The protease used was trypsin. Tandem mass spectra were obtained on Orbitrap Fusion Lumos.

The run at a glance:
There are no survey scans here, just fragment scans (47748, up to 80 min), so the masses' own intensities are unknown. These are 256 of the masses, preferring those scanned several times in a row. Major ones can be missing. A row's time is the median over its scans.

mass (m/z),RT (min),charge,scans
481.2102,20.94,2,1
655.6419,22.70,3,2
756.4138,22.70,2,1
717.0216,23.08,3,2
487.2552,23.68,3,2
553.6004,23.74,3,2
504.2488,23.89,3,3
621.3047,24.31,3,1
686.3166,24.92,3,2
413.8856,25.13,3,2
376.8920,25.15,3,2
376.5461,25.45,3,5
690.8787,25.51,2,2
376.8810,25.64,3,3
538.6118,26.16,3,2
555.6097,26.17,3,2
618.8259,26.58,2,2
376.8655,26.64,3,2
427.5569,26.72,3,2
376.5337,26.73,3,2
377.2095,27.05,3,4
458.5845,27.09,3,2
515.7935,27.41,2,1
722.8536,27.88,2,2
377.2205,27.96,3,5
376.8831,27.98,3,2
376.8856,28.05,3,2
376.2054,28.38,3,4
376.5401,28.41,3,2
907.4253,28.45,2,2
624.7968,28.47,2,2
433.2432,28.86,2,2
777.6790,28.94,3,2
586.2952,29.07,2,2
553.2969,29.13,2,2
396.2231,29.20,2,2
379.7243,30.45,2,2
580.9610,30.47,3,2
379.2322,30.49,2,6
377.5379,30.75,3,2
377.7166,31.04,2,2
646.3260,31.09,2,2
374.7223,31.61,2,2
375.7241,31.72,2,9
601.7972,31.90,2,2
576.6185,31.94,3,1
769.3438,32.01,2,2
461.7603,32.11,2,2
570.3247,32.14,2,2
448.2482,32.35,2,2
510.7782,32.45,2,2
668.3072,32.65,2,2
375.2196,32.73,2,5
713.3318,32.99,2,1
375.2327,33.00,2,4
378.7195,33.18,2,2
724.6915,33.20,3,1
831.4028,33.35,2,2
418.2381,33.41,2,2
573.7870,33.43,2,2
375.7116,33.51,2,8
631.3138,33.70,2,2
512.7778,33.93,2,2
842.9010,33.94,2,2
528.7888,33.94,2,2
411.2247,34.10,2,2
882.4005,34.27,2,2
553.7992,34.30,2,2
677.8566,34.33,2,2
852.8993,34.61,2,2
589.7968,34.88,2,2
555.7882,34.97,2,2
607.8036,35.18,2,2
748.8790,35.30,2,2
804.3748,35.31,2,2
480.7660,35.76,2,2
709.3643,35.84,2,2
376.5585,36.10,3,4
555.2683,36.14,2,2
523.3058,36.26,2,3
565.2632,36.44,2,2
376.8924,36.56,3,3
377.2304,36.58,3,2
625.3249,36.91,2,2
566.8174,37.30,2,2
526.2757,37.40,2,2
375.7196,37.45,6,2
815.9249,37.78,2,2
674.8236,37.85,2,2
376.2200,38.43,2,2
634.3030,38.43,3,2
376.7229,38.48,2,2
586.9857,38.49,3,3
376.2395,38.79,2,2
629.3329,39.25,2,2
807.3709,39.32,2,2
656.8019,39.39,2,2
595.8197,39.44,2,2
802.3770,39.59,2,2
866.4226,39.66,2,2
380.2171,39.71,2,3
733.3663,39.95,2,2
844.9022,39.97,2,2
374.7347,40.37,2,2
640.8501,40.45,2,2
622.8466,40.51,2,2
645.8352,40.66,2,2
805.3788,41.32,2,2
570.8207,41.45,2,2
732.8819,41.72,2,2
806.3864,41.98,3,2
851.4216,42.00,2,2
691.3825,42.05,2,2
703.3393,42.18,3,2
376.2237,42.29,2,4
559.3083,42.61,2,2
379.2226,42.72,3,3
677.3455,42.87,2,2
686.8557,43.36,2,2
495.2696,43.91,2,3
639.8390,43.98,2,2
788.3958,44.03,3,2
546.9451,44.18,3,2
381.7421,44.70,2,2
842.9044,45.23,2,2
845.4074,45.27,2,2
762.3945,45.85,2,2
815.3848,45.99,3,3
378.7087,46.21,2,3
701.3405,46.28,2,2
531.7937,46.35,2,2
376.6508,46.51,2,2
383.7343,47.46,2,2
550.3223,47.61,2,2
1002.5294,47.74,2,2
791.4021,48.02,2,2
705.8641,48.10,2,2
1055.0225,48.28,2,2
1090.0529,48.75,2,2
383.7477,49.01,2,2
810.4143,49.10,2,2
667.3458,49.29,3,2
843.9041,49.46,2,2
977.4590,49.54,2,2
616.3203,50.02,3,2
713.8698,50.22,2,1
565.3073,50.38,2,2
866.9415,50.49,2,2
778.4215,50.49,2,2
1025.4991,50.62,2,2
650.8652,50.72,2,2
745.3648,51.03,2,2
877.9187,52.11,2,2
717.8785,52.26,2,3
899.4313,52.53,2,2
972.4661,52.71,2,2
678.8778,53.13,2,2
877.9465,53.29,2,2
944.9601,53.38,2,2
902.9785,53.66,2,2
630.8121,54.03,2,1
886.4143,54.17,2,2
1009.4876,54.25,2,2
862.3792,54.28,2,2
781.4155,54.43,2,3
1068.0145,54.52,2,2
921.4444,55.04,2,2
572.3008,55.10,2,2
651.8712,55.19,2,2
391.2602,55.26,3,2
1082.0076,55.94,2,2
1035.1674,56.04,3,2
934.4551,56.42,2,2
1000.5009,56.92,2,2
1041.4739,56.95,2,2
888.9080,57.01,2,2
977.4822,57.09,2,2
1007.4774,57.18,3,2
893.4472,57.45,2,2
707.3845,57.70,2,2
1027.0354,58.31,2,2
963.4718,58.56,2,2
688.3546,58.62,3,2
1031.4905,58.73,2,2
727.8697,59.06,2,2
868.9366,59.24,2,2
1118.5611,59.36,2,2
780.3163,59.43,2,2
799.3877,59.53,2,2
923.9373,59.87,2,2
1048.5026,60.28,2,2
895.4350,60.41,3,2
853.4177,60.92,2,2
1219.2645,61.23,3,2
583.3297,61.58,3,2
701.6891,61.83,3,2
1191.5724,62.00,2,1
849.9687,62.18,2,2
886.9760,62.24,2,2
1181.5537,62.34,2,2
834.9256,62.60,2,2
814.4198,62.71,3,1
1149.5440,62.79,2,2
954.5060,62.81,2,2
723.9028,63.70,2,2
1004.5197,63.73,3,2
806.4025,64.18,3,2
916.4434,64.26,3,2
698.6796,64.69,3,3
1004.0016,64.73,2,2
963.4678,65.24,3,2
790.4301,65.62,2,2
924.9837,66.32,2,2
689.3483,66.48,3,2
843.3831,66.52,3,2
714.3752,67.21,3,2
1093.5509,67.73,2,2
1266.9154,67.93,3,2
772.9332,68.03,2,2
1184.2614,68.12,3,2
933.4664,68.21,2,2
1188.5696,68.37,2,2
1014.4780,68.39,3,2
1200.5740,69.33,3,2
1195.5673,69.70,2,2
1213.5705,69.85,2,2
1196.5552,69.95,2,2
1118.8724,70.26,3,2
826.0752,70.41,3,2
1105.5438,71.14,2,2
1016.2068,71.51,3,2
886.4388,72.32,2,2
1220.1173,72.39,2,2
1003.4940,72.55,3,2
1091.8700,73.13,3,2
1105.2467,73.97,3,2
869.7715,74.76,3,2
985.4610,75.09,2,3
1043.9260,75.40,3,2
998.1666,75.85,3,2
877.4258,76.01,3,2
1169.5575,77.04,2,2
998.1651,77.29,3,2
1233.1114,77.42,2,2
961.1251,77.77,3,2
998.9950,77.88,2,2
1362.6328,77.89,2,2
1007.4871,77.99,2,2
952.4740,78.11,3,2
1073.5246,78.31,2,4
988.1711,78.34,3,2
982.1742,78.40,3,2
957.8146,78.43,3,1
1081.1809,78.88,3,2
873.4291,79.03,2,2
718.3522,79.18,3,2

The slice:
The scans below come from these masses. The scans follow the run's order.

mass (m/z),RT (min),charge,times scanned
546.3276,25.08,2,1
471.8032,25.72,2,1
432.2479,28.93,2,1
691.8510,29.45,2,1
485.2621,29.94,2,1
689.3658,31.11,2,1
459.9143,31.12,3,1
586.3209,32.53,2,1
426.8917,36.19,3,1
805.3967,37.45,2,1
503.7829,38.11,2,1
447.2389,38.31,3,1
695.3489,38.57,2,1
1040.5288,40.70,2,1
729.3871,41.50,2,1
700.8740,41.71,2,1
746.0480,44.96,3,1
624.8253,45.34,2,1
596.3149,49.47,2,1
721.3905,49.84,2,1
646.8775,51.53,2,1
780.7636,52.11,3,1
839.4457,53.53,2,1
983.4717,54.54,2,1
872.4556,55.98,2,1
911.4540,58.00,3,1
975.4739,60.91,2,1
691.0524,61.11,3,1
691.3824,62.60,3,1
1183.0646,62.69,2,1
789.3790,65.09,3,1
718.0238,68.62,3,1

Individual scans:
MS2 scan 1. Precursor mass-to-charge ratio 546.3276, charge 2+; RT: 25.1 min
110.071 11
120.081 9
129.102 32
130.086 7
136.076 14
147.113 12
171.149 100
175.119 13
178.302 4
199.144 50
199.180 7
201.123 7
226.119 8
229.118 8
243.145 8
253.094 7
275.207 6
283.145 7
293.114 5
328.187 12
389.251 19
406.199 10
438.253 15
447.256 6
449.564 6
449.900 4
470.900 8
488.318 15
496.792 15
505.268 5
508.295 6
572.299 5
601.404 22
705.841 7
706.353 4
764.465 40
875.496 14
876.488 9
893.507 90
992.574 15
Candidates, best first:
1. VVEYLVNKK, very high
Ion assignments:
ion	m/z
y(1)	147.113
y(2)	275.207
y(3)	389.251
y(4)	488.318
y(5)	601.404
y(6)	764.465
y(7)	893.507
y(7) 2+	447.256
y(8)	992.574
y(8) 2+	496.792
b(2)	199.144
b(3)	328.187
y(1)-H2O	129.102
y(1)-NH3	130.086
y(7)-H2O	875.496
y(7)-NH3	876.488
y(7)-H2O 2+	438.253
a(2)	171.149
VE-CO internal	201.123
VE internal	229.118
NK internal	243.145
EY internal	293.114
EYL internal	406.199
VEYL internal	505.268
Y immonium	136.076

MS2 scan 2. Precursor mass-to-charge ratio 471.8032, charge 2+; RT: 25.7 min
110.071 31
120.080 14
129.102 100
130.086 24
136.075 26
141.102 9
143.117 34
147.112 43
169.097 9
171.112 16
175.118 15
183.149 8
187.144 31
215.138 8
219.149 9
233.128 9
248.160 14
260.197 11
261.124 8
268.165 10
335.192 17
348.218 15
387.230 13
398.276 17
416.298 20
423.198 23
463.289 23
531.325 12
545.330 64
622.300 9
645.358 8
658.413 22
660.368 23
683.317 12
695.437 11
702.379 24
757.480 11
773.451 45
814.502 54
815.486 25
Candidates, best first:
1. KGVLPLSTK, very high
Ion assignments:
ion	m/z
y(1)	147.112
y(2)	248.160
y(3)	335.192
y(5)	545.330
y(6)	658.413
y(7)	757.480
y(8)	814.502
b(4)	398.276
y(1)-H2O	129.102
y(1)-NH3	130.086
b(2)-NH3	169.097
b(3)-NH3	268.165
p-NH3 2+	463.289

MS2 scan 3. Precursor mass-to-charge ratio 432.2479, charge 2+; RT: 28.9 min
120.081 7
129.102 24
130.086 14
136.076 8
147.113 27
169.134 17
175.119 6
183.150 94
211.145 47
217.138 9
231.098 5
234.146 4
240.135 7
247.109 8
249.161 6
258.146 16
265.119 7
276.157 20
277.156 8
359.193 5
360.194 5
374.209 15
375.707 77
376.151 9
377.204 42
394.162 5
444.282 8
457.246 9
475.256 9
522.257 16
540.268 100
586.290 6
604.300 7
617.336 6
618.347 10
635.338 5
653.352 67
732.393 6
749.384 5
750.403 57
Candidates, best first:
1. LPIYTEK, very high
Ion assignments:
ion	m/z
y(1)	147.113
y(2)	276.157
y(3)	377.204
y(4)	540.268
y(5)	653.352
y(6)	750.403
y(6) 2+	375.707
b(2)	211.145
y(1)-H2O	129.102
y(1)-NH3	130.086
y(2)-H2O	258.146
y(3)-H2O	359.193
y(4)-H2O	522.257
y(5)-H2O	635.338
y(6)-H2O	732.393
a(2)	183.150
TE internal	231.098
YT-H2O internal	247.109
IY-CO internal	249.161
YT internal	265.119
IY internal	277.156
PIY internal	374.209
YTE-H2O internal	376.151
YTE internal	394.162
PIYT internal	475.256
PIYTE internal	604.300
Y immonium	136.076

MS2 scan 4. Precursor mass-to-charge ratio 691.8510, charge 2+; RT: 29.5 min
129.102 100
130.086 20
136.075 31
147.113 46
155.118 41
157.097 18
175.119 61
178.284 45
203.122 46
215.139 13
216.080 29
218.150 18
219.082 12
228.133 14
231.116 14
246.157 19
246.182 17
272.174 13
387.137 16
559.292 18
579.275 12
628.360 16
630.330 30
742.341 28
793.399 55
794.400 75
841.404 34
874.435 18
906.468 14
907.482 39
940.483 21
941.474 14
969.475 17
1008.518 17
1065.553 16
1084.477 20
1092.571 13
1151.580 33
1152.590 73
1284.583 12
Candidates, best first:
1. VMSGTIYAGQQAR as its M+1 isotope, very high
Ion assignments:
ion	m/z
y(1)	175.119
y(2)	246.157
y(5)	559.292
y(6)	630.330
y(7)	793.399
y(8)	906.468
y(11)	1151.580
b(2)	231.116
a(2)	203.122
Y immonium	136.075
y(7) 13C	794.400
y(11) 13C	1152.590

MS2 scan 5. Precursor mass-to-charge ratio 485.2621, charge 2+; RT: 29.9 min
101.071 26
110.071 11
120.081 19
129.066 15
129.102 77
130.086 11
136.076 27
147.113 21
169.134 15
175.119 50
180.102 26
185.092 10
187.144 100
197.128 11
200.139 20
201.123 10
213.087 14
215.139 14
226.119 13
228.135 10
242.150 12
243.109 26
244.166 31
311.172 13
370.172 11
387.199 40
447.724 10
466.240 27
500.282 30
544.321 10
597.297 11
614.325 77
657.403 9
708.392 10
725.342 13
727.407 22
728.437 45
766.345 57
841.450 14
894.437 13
Candidates, best first:
1. QNLPVNER, moderate
Ion assignments:
ion	m/z
y(1)	175.119
y(5)	614.325
y(6)	727.407
y(7)	841.450
b(2)	243.109
y(5)-NH3	597.297
a(1)	101.071
PVN internal	311.172

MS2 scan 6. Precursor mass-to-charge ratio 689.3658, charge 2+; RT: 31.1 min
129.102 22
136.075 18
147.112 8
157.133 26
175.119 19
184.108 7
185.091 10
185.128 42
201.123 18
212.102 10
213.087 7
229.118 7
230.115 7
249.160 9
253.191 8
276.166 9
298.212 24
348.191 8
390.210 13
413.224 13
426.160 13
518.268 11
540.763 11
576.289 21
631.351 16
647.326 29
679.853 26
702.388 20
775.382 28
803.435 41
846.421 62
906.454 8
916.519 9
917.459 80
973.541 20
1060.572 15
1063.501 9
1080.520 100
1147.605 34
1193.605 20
Candidates, best first:
1. ALLYAAQAYHTR, very high
Ion assignments:
ion	m/z
y(1)	175.119
y(2)	276.166
y(3)	413.224
y(4)	576.289
y(5)	647.326
y(6)	775.382
y(7)	846.421
y(8)	917.459
y(9)	1080.520
y(9) 2+	540.763
y(10)	1193.605
b(2)	185.128
b(3)	298.212
y(9)-NH3	1063.501
a(2)	157.133
LYA internal	348.191
Y immonium	136.075

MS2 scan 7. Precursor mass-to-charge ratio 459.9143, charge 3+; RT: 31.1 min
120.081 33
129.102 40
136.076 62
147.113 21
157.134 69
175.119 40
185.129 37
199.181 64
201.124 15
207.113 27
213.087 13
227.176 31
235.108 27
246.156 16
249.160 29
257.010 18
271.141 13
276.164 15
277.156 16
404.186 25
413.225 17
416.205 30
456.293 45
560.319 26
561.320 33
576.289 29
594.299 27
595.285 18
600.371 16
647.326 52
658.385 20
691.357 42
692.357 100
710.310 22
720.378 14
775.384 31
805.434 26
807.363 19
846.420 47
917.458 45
The same neutral mass as scan 6, in a different charge state and at about the same time. Shared peaks include that scan's y(1), y(2), y(3), y(4), y(5), y(6), y(7) and y(8).
Candidates, best first:
1. ALLYAAQAYHTR, very high
Ion assignments:
ion	m/z
y(1)	175.119
y(2)	276.164
y(3)	413.225
y(3) 2+	207.113
y(4)	576.289
y(5)	647.326
y(6)	775.384
y(7)	846.420
y(8)	917.458
b(2)	185.129
a(2)	157.134
AAQ internal	271.141
Y immonium	136.076

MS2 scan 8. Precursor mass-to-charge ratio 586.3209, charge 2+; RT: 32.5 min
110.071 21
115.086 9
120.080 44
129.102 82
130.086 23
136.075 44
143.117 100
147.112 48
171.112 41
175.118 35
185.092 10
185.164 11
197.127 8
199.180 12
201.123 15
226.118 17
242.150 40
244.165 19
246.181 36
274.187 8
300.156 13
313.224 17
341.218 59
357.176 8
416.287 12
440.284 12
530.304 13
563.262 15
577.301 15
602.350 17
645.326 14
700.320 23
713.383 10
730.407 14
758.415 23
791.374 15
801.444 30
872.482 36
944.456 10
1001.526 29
Candidates, best first:
1. GIEAAQQDLVK, very high
Ion assignments:
ion	m/z
y(1)	147.112
y(2)	246.181
y(5)	602.350
y(6)	730.407
y(7)	801.444
y(8)	872.482
y(9)	1001.526
b(2)	171.112
b(3)	300.156
y(1)-H2O	129.102
y(1)-NH3	130.086
y(6)-NH3	713.383
a(2)	143.117
QDL internal	357.176

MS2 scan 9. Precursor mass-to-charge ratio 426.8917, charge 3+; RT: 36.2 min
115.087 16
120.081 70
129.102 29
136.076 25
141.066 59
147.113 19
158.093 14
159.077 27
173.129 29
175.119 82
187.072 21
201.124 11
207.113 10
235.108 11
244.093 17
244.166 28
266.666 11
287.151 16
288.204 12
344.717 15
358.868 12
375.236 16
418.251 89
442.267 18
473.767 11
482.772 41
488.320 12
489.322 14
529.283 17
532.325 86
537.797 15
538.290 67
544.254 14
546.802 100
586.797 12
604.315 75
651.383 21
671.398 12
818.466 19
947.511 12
Candidates, best first:
1. ADQEFRPFIR, very high
Ion assignments:
ion	m/z
y(1)	175.119
y(2)	288.204
y(4)	532.325
y(4) 2+	266.666
y(5) 2+	344.717
y(6) 2+	418.251
y(7) 2+	482.772
y(8) 2+	546.802
y(9) 2+	604.315
b(2)	187.072
y(1)-NH3	158.093
y(5)-NH3	671.398
y(6)-NH3	818.466
y(7)-NH3	947.511
y(7)-H2O 2+	473.767
y(8)-H2O 2+	537.797
y(8)-NH3 2+	538.290
a(2)	159.077
DQ internal	244.093
F immonium	120.081

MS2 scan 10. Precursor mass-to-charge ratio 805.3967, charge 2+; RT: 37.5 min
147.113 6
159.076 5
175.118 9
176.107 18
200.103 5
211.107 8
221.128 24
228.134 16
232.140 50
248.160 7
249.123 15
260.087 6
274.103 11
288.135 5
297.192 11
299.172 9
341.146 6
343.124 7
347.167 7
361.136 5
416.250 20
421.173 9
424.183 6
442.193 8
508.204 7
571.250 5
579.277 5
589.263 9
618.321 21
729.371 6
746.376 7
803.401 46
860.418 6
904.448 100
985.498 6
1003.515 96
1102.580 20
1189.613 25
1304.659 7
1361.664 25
Candidates, best first:
1. FTGDSVVTGQGTIN[Deamidated]GR, very high
Ion assignments:
ion	m/z
y(1)	175.118
y(2)	232.140
y(3)	347.167
y(6)	618.321
y(7)	746.376
y(8)	803.401
y(9)	904.448
y(10)	1003.515
y(11)	1102.580
y(12)	1189.613
y(14)	1361.664
b(2)	249.123
b(4)	421.173
b(5)	508.204
y(10)-H2O	985.498
b(3)-H2O	288.135
b(6)-H2O	589.263
a(2)	221.128
TG internal	159.076
GDS internal	260.087
TGD internal	274.103
TGDS internal	361.136

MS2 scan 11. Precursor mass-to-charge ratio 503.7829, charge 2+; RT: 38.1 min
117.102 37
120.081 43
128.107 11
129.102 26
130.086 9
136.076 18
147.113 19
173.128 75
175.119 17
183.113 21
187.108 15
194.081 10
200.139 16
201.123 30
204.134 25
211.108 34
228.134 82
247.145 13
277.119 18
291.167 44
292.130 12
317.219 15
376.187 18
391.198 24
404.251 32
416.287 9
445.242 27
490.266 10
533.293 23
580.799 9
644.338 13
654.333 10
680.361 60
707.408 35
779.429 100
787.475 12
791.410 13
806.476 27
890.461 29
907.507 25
Candidates, best first:
1. VQVFELSGK, very high
Ion assignments:
ion	m/z
y(1)	147.113
y(2)	204.134
y(3)	291.167
y(4)	404.251
y(5)	533.293
y(6)	680.361
y(7)	779.429
b(2)	228.134
y(1)-H2O	129.102
y(1)-NH3	130.086
y(2)-NH3	187.108
y(8)-NH3	890.461
y(8)-H2O 2+	445.242
b(2)-NH3	211.108
a(2)	200.139
LS-CO internal	173.128
LS-H2O internal	183.113
LS internal	201.123
VF internal	247.145
FE internal	277.119
VFE internal	376.187
F immonium	120.081

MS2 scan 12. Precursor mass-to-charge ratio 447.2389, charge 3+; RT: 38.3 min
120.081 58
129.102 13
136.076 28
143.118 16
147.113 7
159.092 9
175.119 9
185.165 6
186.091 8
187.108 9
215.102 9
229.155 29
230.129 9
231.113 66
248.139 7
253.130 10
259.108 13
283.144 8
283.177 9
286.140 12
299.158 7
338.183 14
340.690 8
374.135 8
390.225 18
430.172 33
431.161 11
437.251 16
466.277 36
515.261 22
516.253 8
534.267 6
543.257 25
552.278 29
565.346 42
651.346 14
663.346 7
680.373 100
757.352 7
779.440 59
Candidates, best first:
1. QFN[Deamidated]GLVDVYRK, high
Ion assignments:
ion	m/z
y(1)	147.113
y(3)	466.277
y(4)	565.346
y(4) 2+	283.177
y(5)	680.373
y(5) 2+	340.690
y(6)	779.440
y(6) 2+	390.225
y(1)-H2O	129.102
y(5)-NH3	663.346
b(2)-NH3	259.108
b(3)-NH3	374.135
b(4)-H2O	430.172
b(5)-H2O	543.257
b(7)-H2O	757.352
a(2)	248.139
VD-CO internal	187.108
VD internal	215.102
N[Deamidated]GL internal	286.140
DVYR internal	534.267
F immonium	120.081
Y immonium	136.076

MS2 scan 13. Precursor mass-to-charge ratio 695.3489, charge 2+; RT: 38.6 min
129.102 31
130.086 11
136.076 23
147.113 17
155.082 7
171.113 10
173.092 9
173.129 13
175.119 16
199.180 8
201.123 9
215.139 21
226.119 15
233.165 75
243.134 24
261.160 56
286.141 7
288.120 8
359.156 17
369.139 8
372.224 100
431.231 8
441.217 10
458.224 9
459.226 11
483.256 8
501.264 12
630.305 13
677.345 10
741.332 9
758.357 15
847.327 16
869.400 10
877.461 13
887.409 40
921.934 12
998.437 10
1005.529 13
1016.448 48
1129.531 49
Candidates, best first:
1. FLLEEQEEPGAK, very high
Ion assignments:
ion	m/z
y(1)	147.113
y(4)	372.224
y(5)	501.264
y(6)	630.305
y(7)	758.357
y(8)	887.409
y(9)	1016.448
y(10)	1129.531
b(2)	261.160
y(1)-H2O	129.102
y(1)-NH3	130.086
y(2)-NH3	201.123
y(5)-H2O	483.256
y(7)-NH3	741.332
y(8)-H2O	869.400
y(9)-H2O	998.437
a(2)	233.165
PG internal	155.082
LE-CO internal	215.139
PGA internal	226.119
LE internal	243.134

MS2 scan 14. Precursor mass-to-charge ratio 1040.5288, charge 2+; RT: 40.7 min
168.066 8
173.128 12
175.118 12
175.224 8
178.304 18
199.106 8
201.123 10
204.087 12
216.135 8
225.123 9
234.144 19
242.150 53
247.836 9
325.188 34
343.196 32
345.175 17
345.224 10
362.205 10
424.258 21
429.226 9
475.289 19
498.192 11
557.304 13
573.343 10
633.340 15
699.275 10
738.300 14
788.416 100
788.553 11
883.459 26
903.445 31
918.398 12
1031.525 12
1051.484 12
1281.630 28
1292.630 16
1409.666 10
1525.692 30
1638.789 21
Candidates, best first:
1. LQTVLDESYKDPTN[Deamidated]LQSK, high
Ion assignments:
ion	m/z
y(2)	234.144
y(3)	362.205
y(4)	475.289
y(7)	788.416
y(8)	903.445
y(9)	1031.525
y(11)	1281.630
y(13)	1525.692
y(14)	1638.789
b(2)	242.150
b(3)	343.196
b(11)	1292.630
y(2)-H2O	216.135
y(3)-NH3	345.175
b(2)-NH3	225.123
b(3)-H2O	325.188
b(4)-H2O	424.258
TV-CO internal	173.128
PT internal	199.106
TV internal	201.123

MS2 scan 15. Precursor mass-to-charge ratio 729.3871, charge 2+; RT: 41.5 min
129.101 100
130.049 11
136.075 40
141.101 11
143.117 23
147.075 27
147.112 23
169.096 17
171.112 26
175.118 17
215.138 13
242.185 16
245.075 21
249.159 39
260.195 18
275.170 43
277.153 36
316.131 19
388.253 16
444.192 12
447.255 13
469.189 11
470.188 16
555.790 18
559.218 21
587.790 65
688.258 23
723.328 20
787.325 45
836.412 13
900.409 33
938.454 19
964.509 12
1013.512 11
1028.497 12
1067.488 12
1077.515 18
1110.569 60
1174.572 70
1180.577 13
Candidates, best first:
1. GLIPAM[Oxidation]QDEVIKQ, very high
Ion assignments:
ion	m/z
y(1)	147.075
y(2)	275.170
y(3)	388.253
y(9)	1077.515
y(10)	1174.572
y(10) 2+	587.790
b(2)	171.112
y(1)-NH3	130.049
y(10)-CH4SO	1110.569
y(10)-CH4SO 2+	555.790
a(2)	143.117
PAM[Oxidation] internal	316.131
PAM[Oxidation]Q internal	444.192
PAM[Oxidation]QD internal	559.218
PAM[Oxidation]QDE internal	688.258

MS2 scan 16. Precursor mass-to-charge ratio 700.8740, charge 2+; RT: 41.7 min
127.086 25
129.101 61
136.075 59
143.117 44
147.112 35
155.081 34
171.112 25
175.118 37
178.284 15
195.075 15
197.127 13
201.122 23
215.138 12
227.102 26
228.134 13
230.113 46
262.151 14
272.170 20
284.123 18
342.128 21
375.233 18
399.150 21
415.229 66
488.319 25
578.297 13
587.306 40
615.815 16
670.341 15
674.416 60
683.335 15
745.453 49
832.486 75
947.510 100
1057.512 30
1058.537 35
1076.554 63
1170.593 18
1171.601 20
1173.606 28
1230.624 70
Candidates, best first:
1. AVGPEDSASVILSR, very high
Ion assignments:
ion	m/z
y(1)	175.118
y(2)	262.151
y(3)	375.233
y(4)	488.319
y(6)	674.416
y(7)	745.453
y(8)	832.486
y(9)	947.510
y(10)	1076.554
y(11)	1173.606
y(11) 2+	587.306
y(12)	1230.624
y(12) 2+	615.815
b(2)	171.112
b(3)	228.134
y(10)-H2O	1058.537
y(11)-H2O 2+	578.297
a(2)	143.117
GP-CO internal	127.086
GP internal	155.081
LS internal	201.122
PE internal	227.102
GPE internal	284.123
PED internal	342.128
GPED internal	399.150

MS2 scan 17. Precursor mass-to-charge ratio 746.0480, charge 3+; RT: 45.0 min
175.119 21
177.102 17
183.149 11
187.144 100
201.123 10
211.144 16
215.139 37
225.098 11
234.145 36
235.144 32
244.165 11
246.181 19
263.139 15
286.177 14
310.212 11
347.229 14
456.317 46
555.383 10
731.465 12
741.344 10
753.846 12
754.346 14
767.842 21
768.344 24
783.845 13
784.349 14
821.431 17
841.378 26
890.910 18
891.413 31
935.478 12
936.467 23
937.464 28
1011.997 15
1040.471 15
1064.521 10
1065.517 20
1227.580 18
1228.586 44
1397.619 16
Candidates, best first:
1. TIAADHSTQDLEN[Deamidated]HFVPLVK, high
Ion assignments:
ion	m/z
y(2)	246.181
y(4)	456.317
y(5)	555.383
b(2)	215.139
b(3)	286.177
b(10)	1040.471
b(13)	1397.619
b(14) 2+	767.842
b(15) 2+	841.378
b(16) 2+	890.910
a(2)	187.144
VPL internal	310.212
b(14) 2+ 13C	768.344
b(16) 2+ 13C	891.413

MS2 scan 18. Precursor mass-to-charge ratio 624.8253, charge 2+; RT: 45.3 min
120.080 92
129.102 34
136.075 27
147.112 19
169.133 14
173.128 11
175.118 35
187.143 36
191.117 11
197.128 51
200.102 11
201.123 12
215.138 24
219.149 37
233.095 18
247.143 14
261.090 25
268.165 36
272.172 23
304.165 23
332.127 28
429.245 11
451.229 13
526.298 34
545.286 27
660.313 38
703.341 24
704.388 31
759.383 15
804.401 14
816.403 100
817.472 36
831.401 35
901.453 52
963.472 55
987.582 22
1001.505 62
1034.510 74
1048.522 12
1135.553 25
Candidates, best first:
1. ITAFGVDC[Carbamidomethyl]IPR, very high
Ion assignments:
ion	m/z
y(1)	175.118
y(2)	272.172
y(4)	545.286
y(5)	660.313
y(6)	759.383
y(7)	816.403
y(8)	963.472
y(9)	1034.510
y(10)	1135.553
b(2)	215.138
b(2)-H2O	197.128
b(3)-H2O	268.165
a(2)	187.143
FGV internal	304.165
F immonium	120.080

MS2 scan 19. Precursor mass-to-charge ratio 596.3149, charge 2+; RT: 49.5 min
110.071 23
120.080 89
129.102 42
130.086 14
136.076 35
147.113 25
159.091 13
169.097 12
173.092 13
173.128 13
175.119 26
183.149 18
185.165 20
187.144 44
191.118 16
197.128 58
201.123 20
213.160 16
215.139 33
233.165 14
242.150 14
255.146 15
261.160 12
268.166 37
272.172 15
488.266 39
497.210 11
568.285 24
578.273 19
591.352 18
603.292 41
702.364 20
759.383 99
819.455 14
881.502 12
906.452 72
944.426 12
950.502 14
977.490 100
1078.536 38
Against scan 18, the neutral mass is about 57.02 Da lighter. Shared peaks include that scan's b(2), y(1) and y(2). Shifted by that mass: scan 18's y(4) to 488.266, y(5) to 603.292, y(6) to 702.364, y(7) to 759.383, y(8) to 906.452.
Candidates, best first:
1. ITAFGVDCIPR, very high
Ion assignments:
ion	m/z
y(1)	175.119
y(2)	272.172
y(4)	488.266
y(5)	603.292
y(6)	702.364
y(7)	759.383
y(8)	906.452
y(9)	977.490
y(10)	1078.536
b(2)	215.139
y(2)-NH3	255.146
b(2)-H2O	197.128
b(3)-H2O	268.166
a(2)	187.144
TA internal	173.092
F immonium	120.080

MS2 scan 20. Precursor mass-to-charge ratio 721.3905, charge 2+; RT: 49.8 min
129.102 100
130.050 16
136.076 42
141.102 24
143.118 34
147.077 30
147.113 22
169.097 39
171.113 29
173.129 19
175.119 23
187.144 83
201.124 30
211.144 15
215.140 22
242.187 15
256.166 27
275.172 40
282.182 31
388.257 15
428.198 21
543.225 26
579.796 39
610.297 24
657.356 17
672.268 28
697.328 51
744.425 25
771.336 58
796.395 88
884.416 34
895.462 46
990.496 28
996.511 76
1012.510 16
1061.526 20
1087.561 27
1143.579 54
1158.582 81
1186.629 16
Relative to scan 15, the neutral mass is about 15.99 Da lighter. Recurring here: that scan's b(2), y(1), y(2) and y(3). Shifted by that mass, divided by the ion's charge: that scan's y(9) to 1061.526, y(10) to 1158.582, y(10) 2+ to 579.796.
Candidates, best first:
1. GLIPAMQDEVIKQ, very high
Ion assignments:
ion	m/z
y(1)	147.077
y(2)	275.172
y(3)	388.257
y(8)	990.496
y(9)	1061.526
y(10)	1158.582
y(10) 2+	579.796
b(2)	171.113
y(1)-NH3	130.050
a(2)	143.118
IPA internal	282.182
PAMQ internal	428.198
PAMQD internal	543.225
PAMQDE internal	672.268

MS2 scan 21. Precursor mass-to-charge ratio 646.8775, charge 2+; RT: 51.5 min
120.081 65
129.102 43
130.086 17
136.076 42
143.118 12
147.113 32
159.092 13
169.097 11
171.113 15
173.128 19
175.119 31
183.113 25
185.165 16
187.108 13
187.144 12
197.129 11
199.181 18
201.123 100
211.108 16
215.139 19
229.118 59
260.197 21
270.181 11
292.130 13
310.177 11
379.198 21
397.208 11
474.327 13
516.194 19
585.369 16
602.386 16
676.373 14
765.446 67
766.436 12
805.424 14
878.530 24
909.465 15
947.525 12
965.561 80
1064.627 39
Candidates, best first:
1. EVVSLYQTLIK, very high
Ion assignments:
ion	m/z
y(1)	147.113
y(2)	260.197
y(4)	474.327
y(5)	602.386
y(6)	765.446
y(7)	878.530
y(8)	965.561
y(9)	1064.627
b(2)	229.118
y(1)-H2O	129.102
y(1)-NH3	130.086
y(5)-NH3	585.369
b(2)-H2O	211.108
b(3)-H2O	310.177
b(4)-H2O	397.208
a(2)	201.123
VS-H2O internal	169.097
VS internal	187.108
TL-CO internal	187.144
TL-H2O internal	197.129
TL internal	215.139
YQ internal	292.130
Y immonium	136.076

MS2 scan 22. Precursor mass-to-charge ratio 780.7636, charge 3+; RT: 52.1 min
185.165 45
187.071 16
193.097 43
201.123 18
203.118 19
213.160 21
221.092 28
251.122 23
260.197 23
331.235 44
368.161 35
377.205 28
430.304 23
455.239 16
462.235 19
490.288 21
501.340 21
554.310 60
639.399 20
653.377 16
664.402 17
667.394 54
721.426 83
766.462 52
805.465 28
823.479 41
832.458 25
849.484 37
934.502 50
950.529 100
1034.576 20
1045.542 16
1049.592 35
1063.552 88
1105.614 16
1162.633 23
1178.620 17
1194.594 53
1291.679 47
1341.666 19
Candidates, best first: no peptide assigned

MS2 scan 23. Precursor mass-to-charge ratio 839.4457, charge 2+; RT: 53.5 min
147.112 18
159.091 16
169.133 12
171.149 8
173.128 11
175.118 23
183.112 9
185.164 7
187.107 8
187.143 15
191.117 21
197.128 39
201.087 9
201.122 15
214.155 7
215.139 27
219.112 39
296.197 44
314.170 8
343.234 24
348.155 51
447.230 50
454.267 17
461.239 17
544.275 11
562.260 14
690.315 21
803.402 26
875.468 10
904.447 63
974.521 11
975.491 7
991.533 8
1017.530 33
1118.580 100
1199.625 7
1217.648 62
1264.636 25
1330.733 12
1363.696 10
Candidates, best first:
1. FAEIVTLTLQDGSQR, very high
Ion assignments:
ion	m/z
y(1)	175.118
y(4)	447.230
y(5)	562.260
y(6)	690.315
y(7)	803.402
y(8)	904.447
y(9)	1017.530
y(10)	1118.580
y(11)	1217.648
y(12)	1330.733
b(2)	219.112
b(3)	348.155
b(4)	461.239
y(11)-H2O	1199.625
a(2)	191.117
VT-CO internal	173.128
VT-H2O internal	183.112
TL-CO internal	187.143
TL-H2O internal	197.128
AE internal	201.087
VT internal	201.122
TL internal	215.139
AEI internal	314.170

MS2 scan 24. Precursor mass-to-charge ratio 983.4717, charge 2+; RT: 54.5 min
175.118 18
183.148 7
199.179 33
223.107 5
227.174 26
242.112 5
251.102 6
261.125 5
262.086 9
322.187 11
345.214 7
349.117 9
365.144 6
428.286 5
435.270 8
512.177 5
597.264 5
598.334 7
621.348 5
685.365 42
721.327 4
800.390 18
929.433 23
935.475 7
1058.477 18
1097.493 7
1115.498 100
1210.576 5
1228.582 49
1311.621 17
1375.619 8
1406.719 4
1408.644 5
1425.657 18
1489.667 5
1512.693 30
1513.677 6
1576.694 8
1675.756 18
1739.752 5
Candidates, best first:
1. ILYSNM[Oxidation]IGEEN[Deamidated]SYLFR, very high
Ion assignments:
ion	m/z
y(1)	175.118
y(2)	322.187
y(3)	435.270
y(4)	598.334
y(5)	685.365
y(6)	800.390
y(7)	929.433
y(8)	1058.477
y(9)	1115.498
y(10)	1228.582
y(11)	1375.619
y(12)	1489.667
y(13)	1576.694
y(14)	1739.752
b(2)	227.174
y(9)-H2O	1097.493
y(10)-H2O	1210.576
y(11)-CH4SO	1311.621
y(12)-CH4SO	1425.657
y(13)-CH4SO	1512.693
y(14)-CH4SO	1675.756
b(6)-NH3	721.327
a(2)	199.179
YS-CO internal	223.107
YS internal	251.102
M[Oxidation]I internal	261.125
NM[Oxidation] internal	262.086
SNM[Oxidation] internal	349.117
YSN internal	365.144
YSNM[Oxidation] internal	512.177

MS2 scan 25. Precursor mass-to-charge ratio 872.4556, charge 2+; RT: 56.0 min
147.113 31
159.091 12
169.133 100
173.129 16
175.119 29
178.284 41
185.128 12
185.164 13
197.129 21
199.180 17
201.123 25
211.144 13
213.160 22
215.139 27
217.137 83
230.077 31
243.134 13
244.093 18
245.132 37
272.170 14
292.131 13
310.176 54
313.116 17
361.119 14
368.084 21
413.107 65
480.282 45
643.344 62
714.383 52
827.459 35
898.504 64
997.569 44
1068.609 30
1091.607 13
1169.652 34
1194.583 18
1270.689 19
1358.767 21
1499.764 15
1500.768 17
Candidates, best first:
1. LMNDTTAVALAYGIYK, very high
Ion assignments:
ion	m/z
y(1)	147.113
y(2)	310.176
y(4)	480.282
y(5)	643.344
y(6)	714.383
y(7)	827.459
y(8)	898.504
y(9)	997.569
y(10)	1068.609
y(11)	1169.652
y(14)	1499.764
b(2)	245.132
a(2)	217.137
AL internal	185.128
ND internal	230.077
AYG internal	292.131
MND internal	361.119
y(14) 13C	1500.768

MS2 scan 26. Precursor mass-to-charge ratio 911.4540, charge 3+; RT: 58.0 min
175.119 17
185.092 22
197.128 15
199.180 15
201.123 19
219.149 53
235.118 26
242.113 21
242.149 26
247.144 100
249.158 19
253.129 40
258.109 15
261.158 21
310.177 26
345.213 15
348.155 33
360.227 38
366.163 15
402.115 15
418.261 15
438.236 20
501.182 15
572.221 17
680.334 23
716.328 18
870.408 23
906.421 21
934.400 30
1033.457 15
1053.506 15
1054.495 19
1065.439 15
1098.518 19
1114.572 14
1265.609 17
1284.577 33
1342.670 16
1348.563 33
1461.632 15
Candidates, best first: no confident match

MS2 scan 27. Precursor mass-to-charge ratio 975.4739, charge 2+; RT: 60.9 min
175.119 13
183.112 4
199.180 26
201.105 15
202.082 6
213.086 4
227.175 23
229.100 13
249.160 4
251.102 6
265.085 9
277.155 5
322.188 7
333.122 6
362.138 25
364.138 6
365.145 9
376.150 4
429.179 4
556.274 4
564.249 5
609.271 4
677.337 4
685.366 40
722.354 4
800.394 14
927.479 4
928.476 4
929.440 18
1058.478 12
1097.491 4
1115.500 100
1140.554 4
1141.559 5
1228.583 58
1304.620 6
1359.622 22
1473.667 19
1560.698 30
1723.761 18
Against scan 24, the neutral mass is about 16.00 Da lighter. Recurring here: scan 24's y(1), y(2), y(5), y(6), y(7), y(8), y(9) and y(10). Moved by the same mass: that scan's y(11) to 1359.622, y(12) to 1473.667, y(13) to 1560.698, y(14) to 1723.761.
Candidates, best first:
1. ILYSNMIGEEN[Deamidated]SYLFR, very high
Ion assignments:
ion	m/z
y(1)	175.119
y(2)	322.188
y(5)	685.366
y(6)	800.394
y(7)	929.440
y(8)	1058.478
y(9)	1115.500
y(10)	1228.583
y(11)	1359.622
y(12)	1473.667
y(13)	1560.698
y(14)	1723.761
b(2)	227.175
b(6)	722.354
y(9)-H2O	1097.491
a(2)	199.180
SN internal	202.082
LY-CO internal	249.160
YS internal	251.102
LY internal	277.155
SNM internal	333.122
YSN internal	365.145

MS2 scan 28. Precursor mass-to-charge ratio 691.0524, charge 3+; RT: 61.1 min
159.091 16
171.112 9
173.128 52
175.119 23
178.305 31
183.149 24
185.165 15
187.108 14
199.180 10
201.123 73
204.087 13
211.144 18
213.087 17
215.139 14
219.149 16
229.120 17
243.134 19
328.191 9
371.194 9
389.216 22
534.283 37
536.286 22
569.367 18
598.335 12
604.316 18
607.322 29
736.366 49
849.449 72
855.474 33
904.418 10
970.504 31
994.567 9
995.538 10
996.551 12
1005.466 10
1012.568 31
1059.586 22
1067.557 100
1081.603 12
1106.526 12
Candidates, best first:
1. IKDVILESNPLLEAFGNAK, high
Ion assignments:
ion	m/z
y(4)	389.216
y(5)	536.286
y(6)	607.322
y(7)	736.366
y(8)	849.449
y(10)	1059.586
b(5)	569.367
b(9)	1012.568
y(2)-NH3	201.123
b(9)-H2O	994.567
b(9)-NH3	995.538
DVI internal	328.191

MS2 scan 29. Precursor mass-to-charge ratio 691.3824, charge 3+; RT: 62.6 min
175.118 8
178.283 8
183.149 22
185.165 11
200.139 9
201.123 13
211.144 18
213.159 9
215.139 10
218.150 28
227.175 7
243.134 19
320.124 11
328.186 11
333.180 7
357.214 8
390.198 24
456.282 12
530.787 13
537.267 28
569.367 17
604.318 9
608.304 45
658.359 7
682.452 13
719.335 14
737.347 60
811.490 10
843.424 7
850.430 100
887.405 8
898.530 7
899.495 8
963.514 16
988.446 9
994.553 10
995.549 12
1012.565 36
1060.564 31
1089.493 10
Against scan 28, the neutral mass is about 0.99 Da heavier. Shared peaks include scan 28's b(5) and b(9). Shifted by that mass: scan 28's y(4) to 390.198, y(5) to 537.267, y(6) to 608.304, y(7) to 737.347, y(8) to 850.430.
Candidates, best first:
1. IKDVILESNPLLEAFGN[Deamidated]AK, very high
Ion assignments:
ion	m/z
y(2)	218.150
y(3)	333.180
y(4)	390.198
y(5)	537.267
y(6)	608.304
y(7)	737.347
y(8)	850.430
y(9)	963.514
y(10)	1060.564
y(10) 2+	530.787
b(3)	357.214
b(4)	456.282
b(5)	569.367
b(6)	682.452
b(7)	811.490
b(8)	898.530
b(9)	1012.565
y(2)-H2O	200.139
y(2)-NH3	201.123
y(7)-H2O	719.335
b(9)-H2O	994.553
b(9)-NH3	995.549
PL-CO internal	183.149
VI-CO internal	185.165
PL internal	211.144
VI internal	213.159
LE-CO internal	215.139
IL internal	227.175
LE internal	243.134
FGN[Deamidated] internal	320.124
DVI internal	328.186

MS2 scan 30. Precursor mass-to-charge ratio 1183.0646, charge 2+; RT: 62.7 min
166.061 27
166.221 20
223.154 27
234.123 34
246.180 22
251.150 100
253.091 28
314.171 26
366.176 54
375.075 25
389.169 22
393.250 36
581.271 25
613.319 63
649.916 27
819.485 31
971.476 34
Candidates, best first:
1. LHDTN[Deamidated]GDNYLDTGELEALFVK, moderate
2. LHDTNGDN[Deamidated]YLDTGELEALFVK, very low
Ion assignments (first sequence):
ion	m/z
y(2)	246.180
y(3)	393.250
y(7)	819.485
b(2)	251.150
b(3)	366.176
a(2)	223.154
HD internal	253.091
LEA internal	314.171

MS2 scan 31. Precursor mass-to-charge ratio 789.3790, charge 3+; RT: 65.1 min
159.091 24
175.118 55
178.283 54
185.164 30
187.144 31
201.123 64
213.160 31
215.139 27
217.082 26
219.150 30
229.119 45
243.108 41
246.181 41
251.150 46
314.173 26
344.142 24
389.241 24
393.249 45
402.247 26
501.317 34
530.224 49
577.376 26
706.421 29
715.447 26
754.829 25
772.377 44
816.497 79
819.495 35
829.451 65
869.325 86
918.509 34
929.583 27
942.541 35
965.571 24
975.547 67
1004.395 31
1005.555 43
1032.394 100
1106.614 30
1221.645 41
Candidates, best first:
1. LHDTN[Deamidated]GDN[Deamidated]YLDTGELEALFVK, moderate
Ion assignments:
ion	m/z
y(2)	246.181
y(3)	393.249
y(5)	577.376
y(6)	706.421
y(7)	819.495
y(9)	1005.555
y(10)	1106.614
y(11)	1221.645
b(2)	251.150
b(8)	869.325
b(9)	1032.394
a(9)	1004.395
LEA internal	314.173

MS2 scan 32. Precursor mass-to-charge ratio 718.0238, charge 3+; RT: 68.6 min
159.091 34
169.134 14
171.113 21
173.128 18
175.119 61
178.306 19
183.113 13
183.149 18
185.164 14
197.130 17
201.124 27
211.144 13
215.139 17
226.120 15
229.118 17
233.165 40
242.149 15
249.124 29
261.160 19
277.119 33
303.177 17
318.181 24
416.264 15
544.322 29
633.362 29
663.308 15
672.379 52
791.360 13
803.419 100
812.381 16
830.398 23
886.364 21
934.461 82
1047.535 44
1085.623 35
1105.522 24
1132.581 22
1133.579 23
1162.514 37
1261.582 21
Candidates, best first:
1. TGLNVEESFQLMMQQIQR, very high
Ion assignments:
ion	m/z
y(1)	175.119
y(2)	303.177
y(3)	416.264
y(4)	544.322
y(5)	672.379
y(6)	803.419
y(7)	934.461
y(8)	1047.535
b(8)	830.398
b(10)	1105.522
b(8)-H2O	812.381
GL internal	171.113
VE-CO internal	201.124
VE internal	229.118
QL internal	242.149

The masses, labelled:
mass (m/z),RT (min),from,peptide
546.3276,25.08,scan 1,VVEYLVNKK
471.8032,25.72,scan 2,KGVLPLSTK
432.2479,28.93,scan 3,LPIYTEK
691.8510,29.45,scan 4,VMSGTIYAGQQAR as its M+1 isotope
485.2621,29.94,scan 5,QNLPVNER (uncertain)
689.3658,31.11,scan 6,ALLYAAQAYHTR
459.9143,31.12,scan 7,ALLYAAQAYHTR
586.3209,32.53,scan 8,GIEAAQQDLVK
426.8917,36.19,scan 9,ADQEFRPFIR
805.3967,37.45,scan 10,FTGDSVVTGQGTIN[Deamidated]GR
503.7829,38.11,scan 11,VQVFELSGK
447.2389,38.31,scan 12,QFN[Deamidated]GLVDVYRK
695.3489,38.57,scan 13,FLLEEQEEPGAK
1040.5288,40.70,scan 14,LQTVLDESYKDPTN[Deamidated]LQSK
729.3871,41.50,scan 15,GLIPAM[Oxidation]QDEVIKQ
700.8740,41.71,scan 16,AVGPEDSASVILSR
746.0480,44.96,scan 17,TIAADHSTQDLEN[Deamidated]HFVPLVK
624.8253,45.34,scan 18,ITAFGVDC[Carbamidomethyl]IPR
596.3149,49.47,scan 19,ITAFGVDCIPR
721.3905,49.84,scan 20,GLIPAMQDEVIKQ
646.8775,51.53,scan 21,EVVSLYQTLIK
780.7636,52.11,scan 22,unassigned
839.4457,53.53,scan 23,FAEIVTLTLQDGSQR
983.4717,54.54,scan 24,ILYSNM[Oxidation]IGEEN[Deamidated]SYLFR
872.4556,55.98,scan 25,LMNDTTAVALAYGIYK
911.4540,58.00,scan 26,unassigned
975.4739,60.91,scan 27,ILYSNMIGEEN[Deamidated]SYLFR
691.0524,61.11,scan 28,IKDVILESNPLLEAFGNAK
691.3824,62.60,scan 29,IKDVILESNPLLEAFGN[Deamidated]AK
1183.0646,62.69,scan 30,LHDTN[Deamidated]GDNYLDTGELEALFVK (uncertain)
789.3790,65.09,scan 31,LHDTN[Deamidated]GDN[Deamidated]YLDTGELEALFVK (uncertain)
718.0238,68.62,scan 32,TGLNVEESFQLMMQQIQR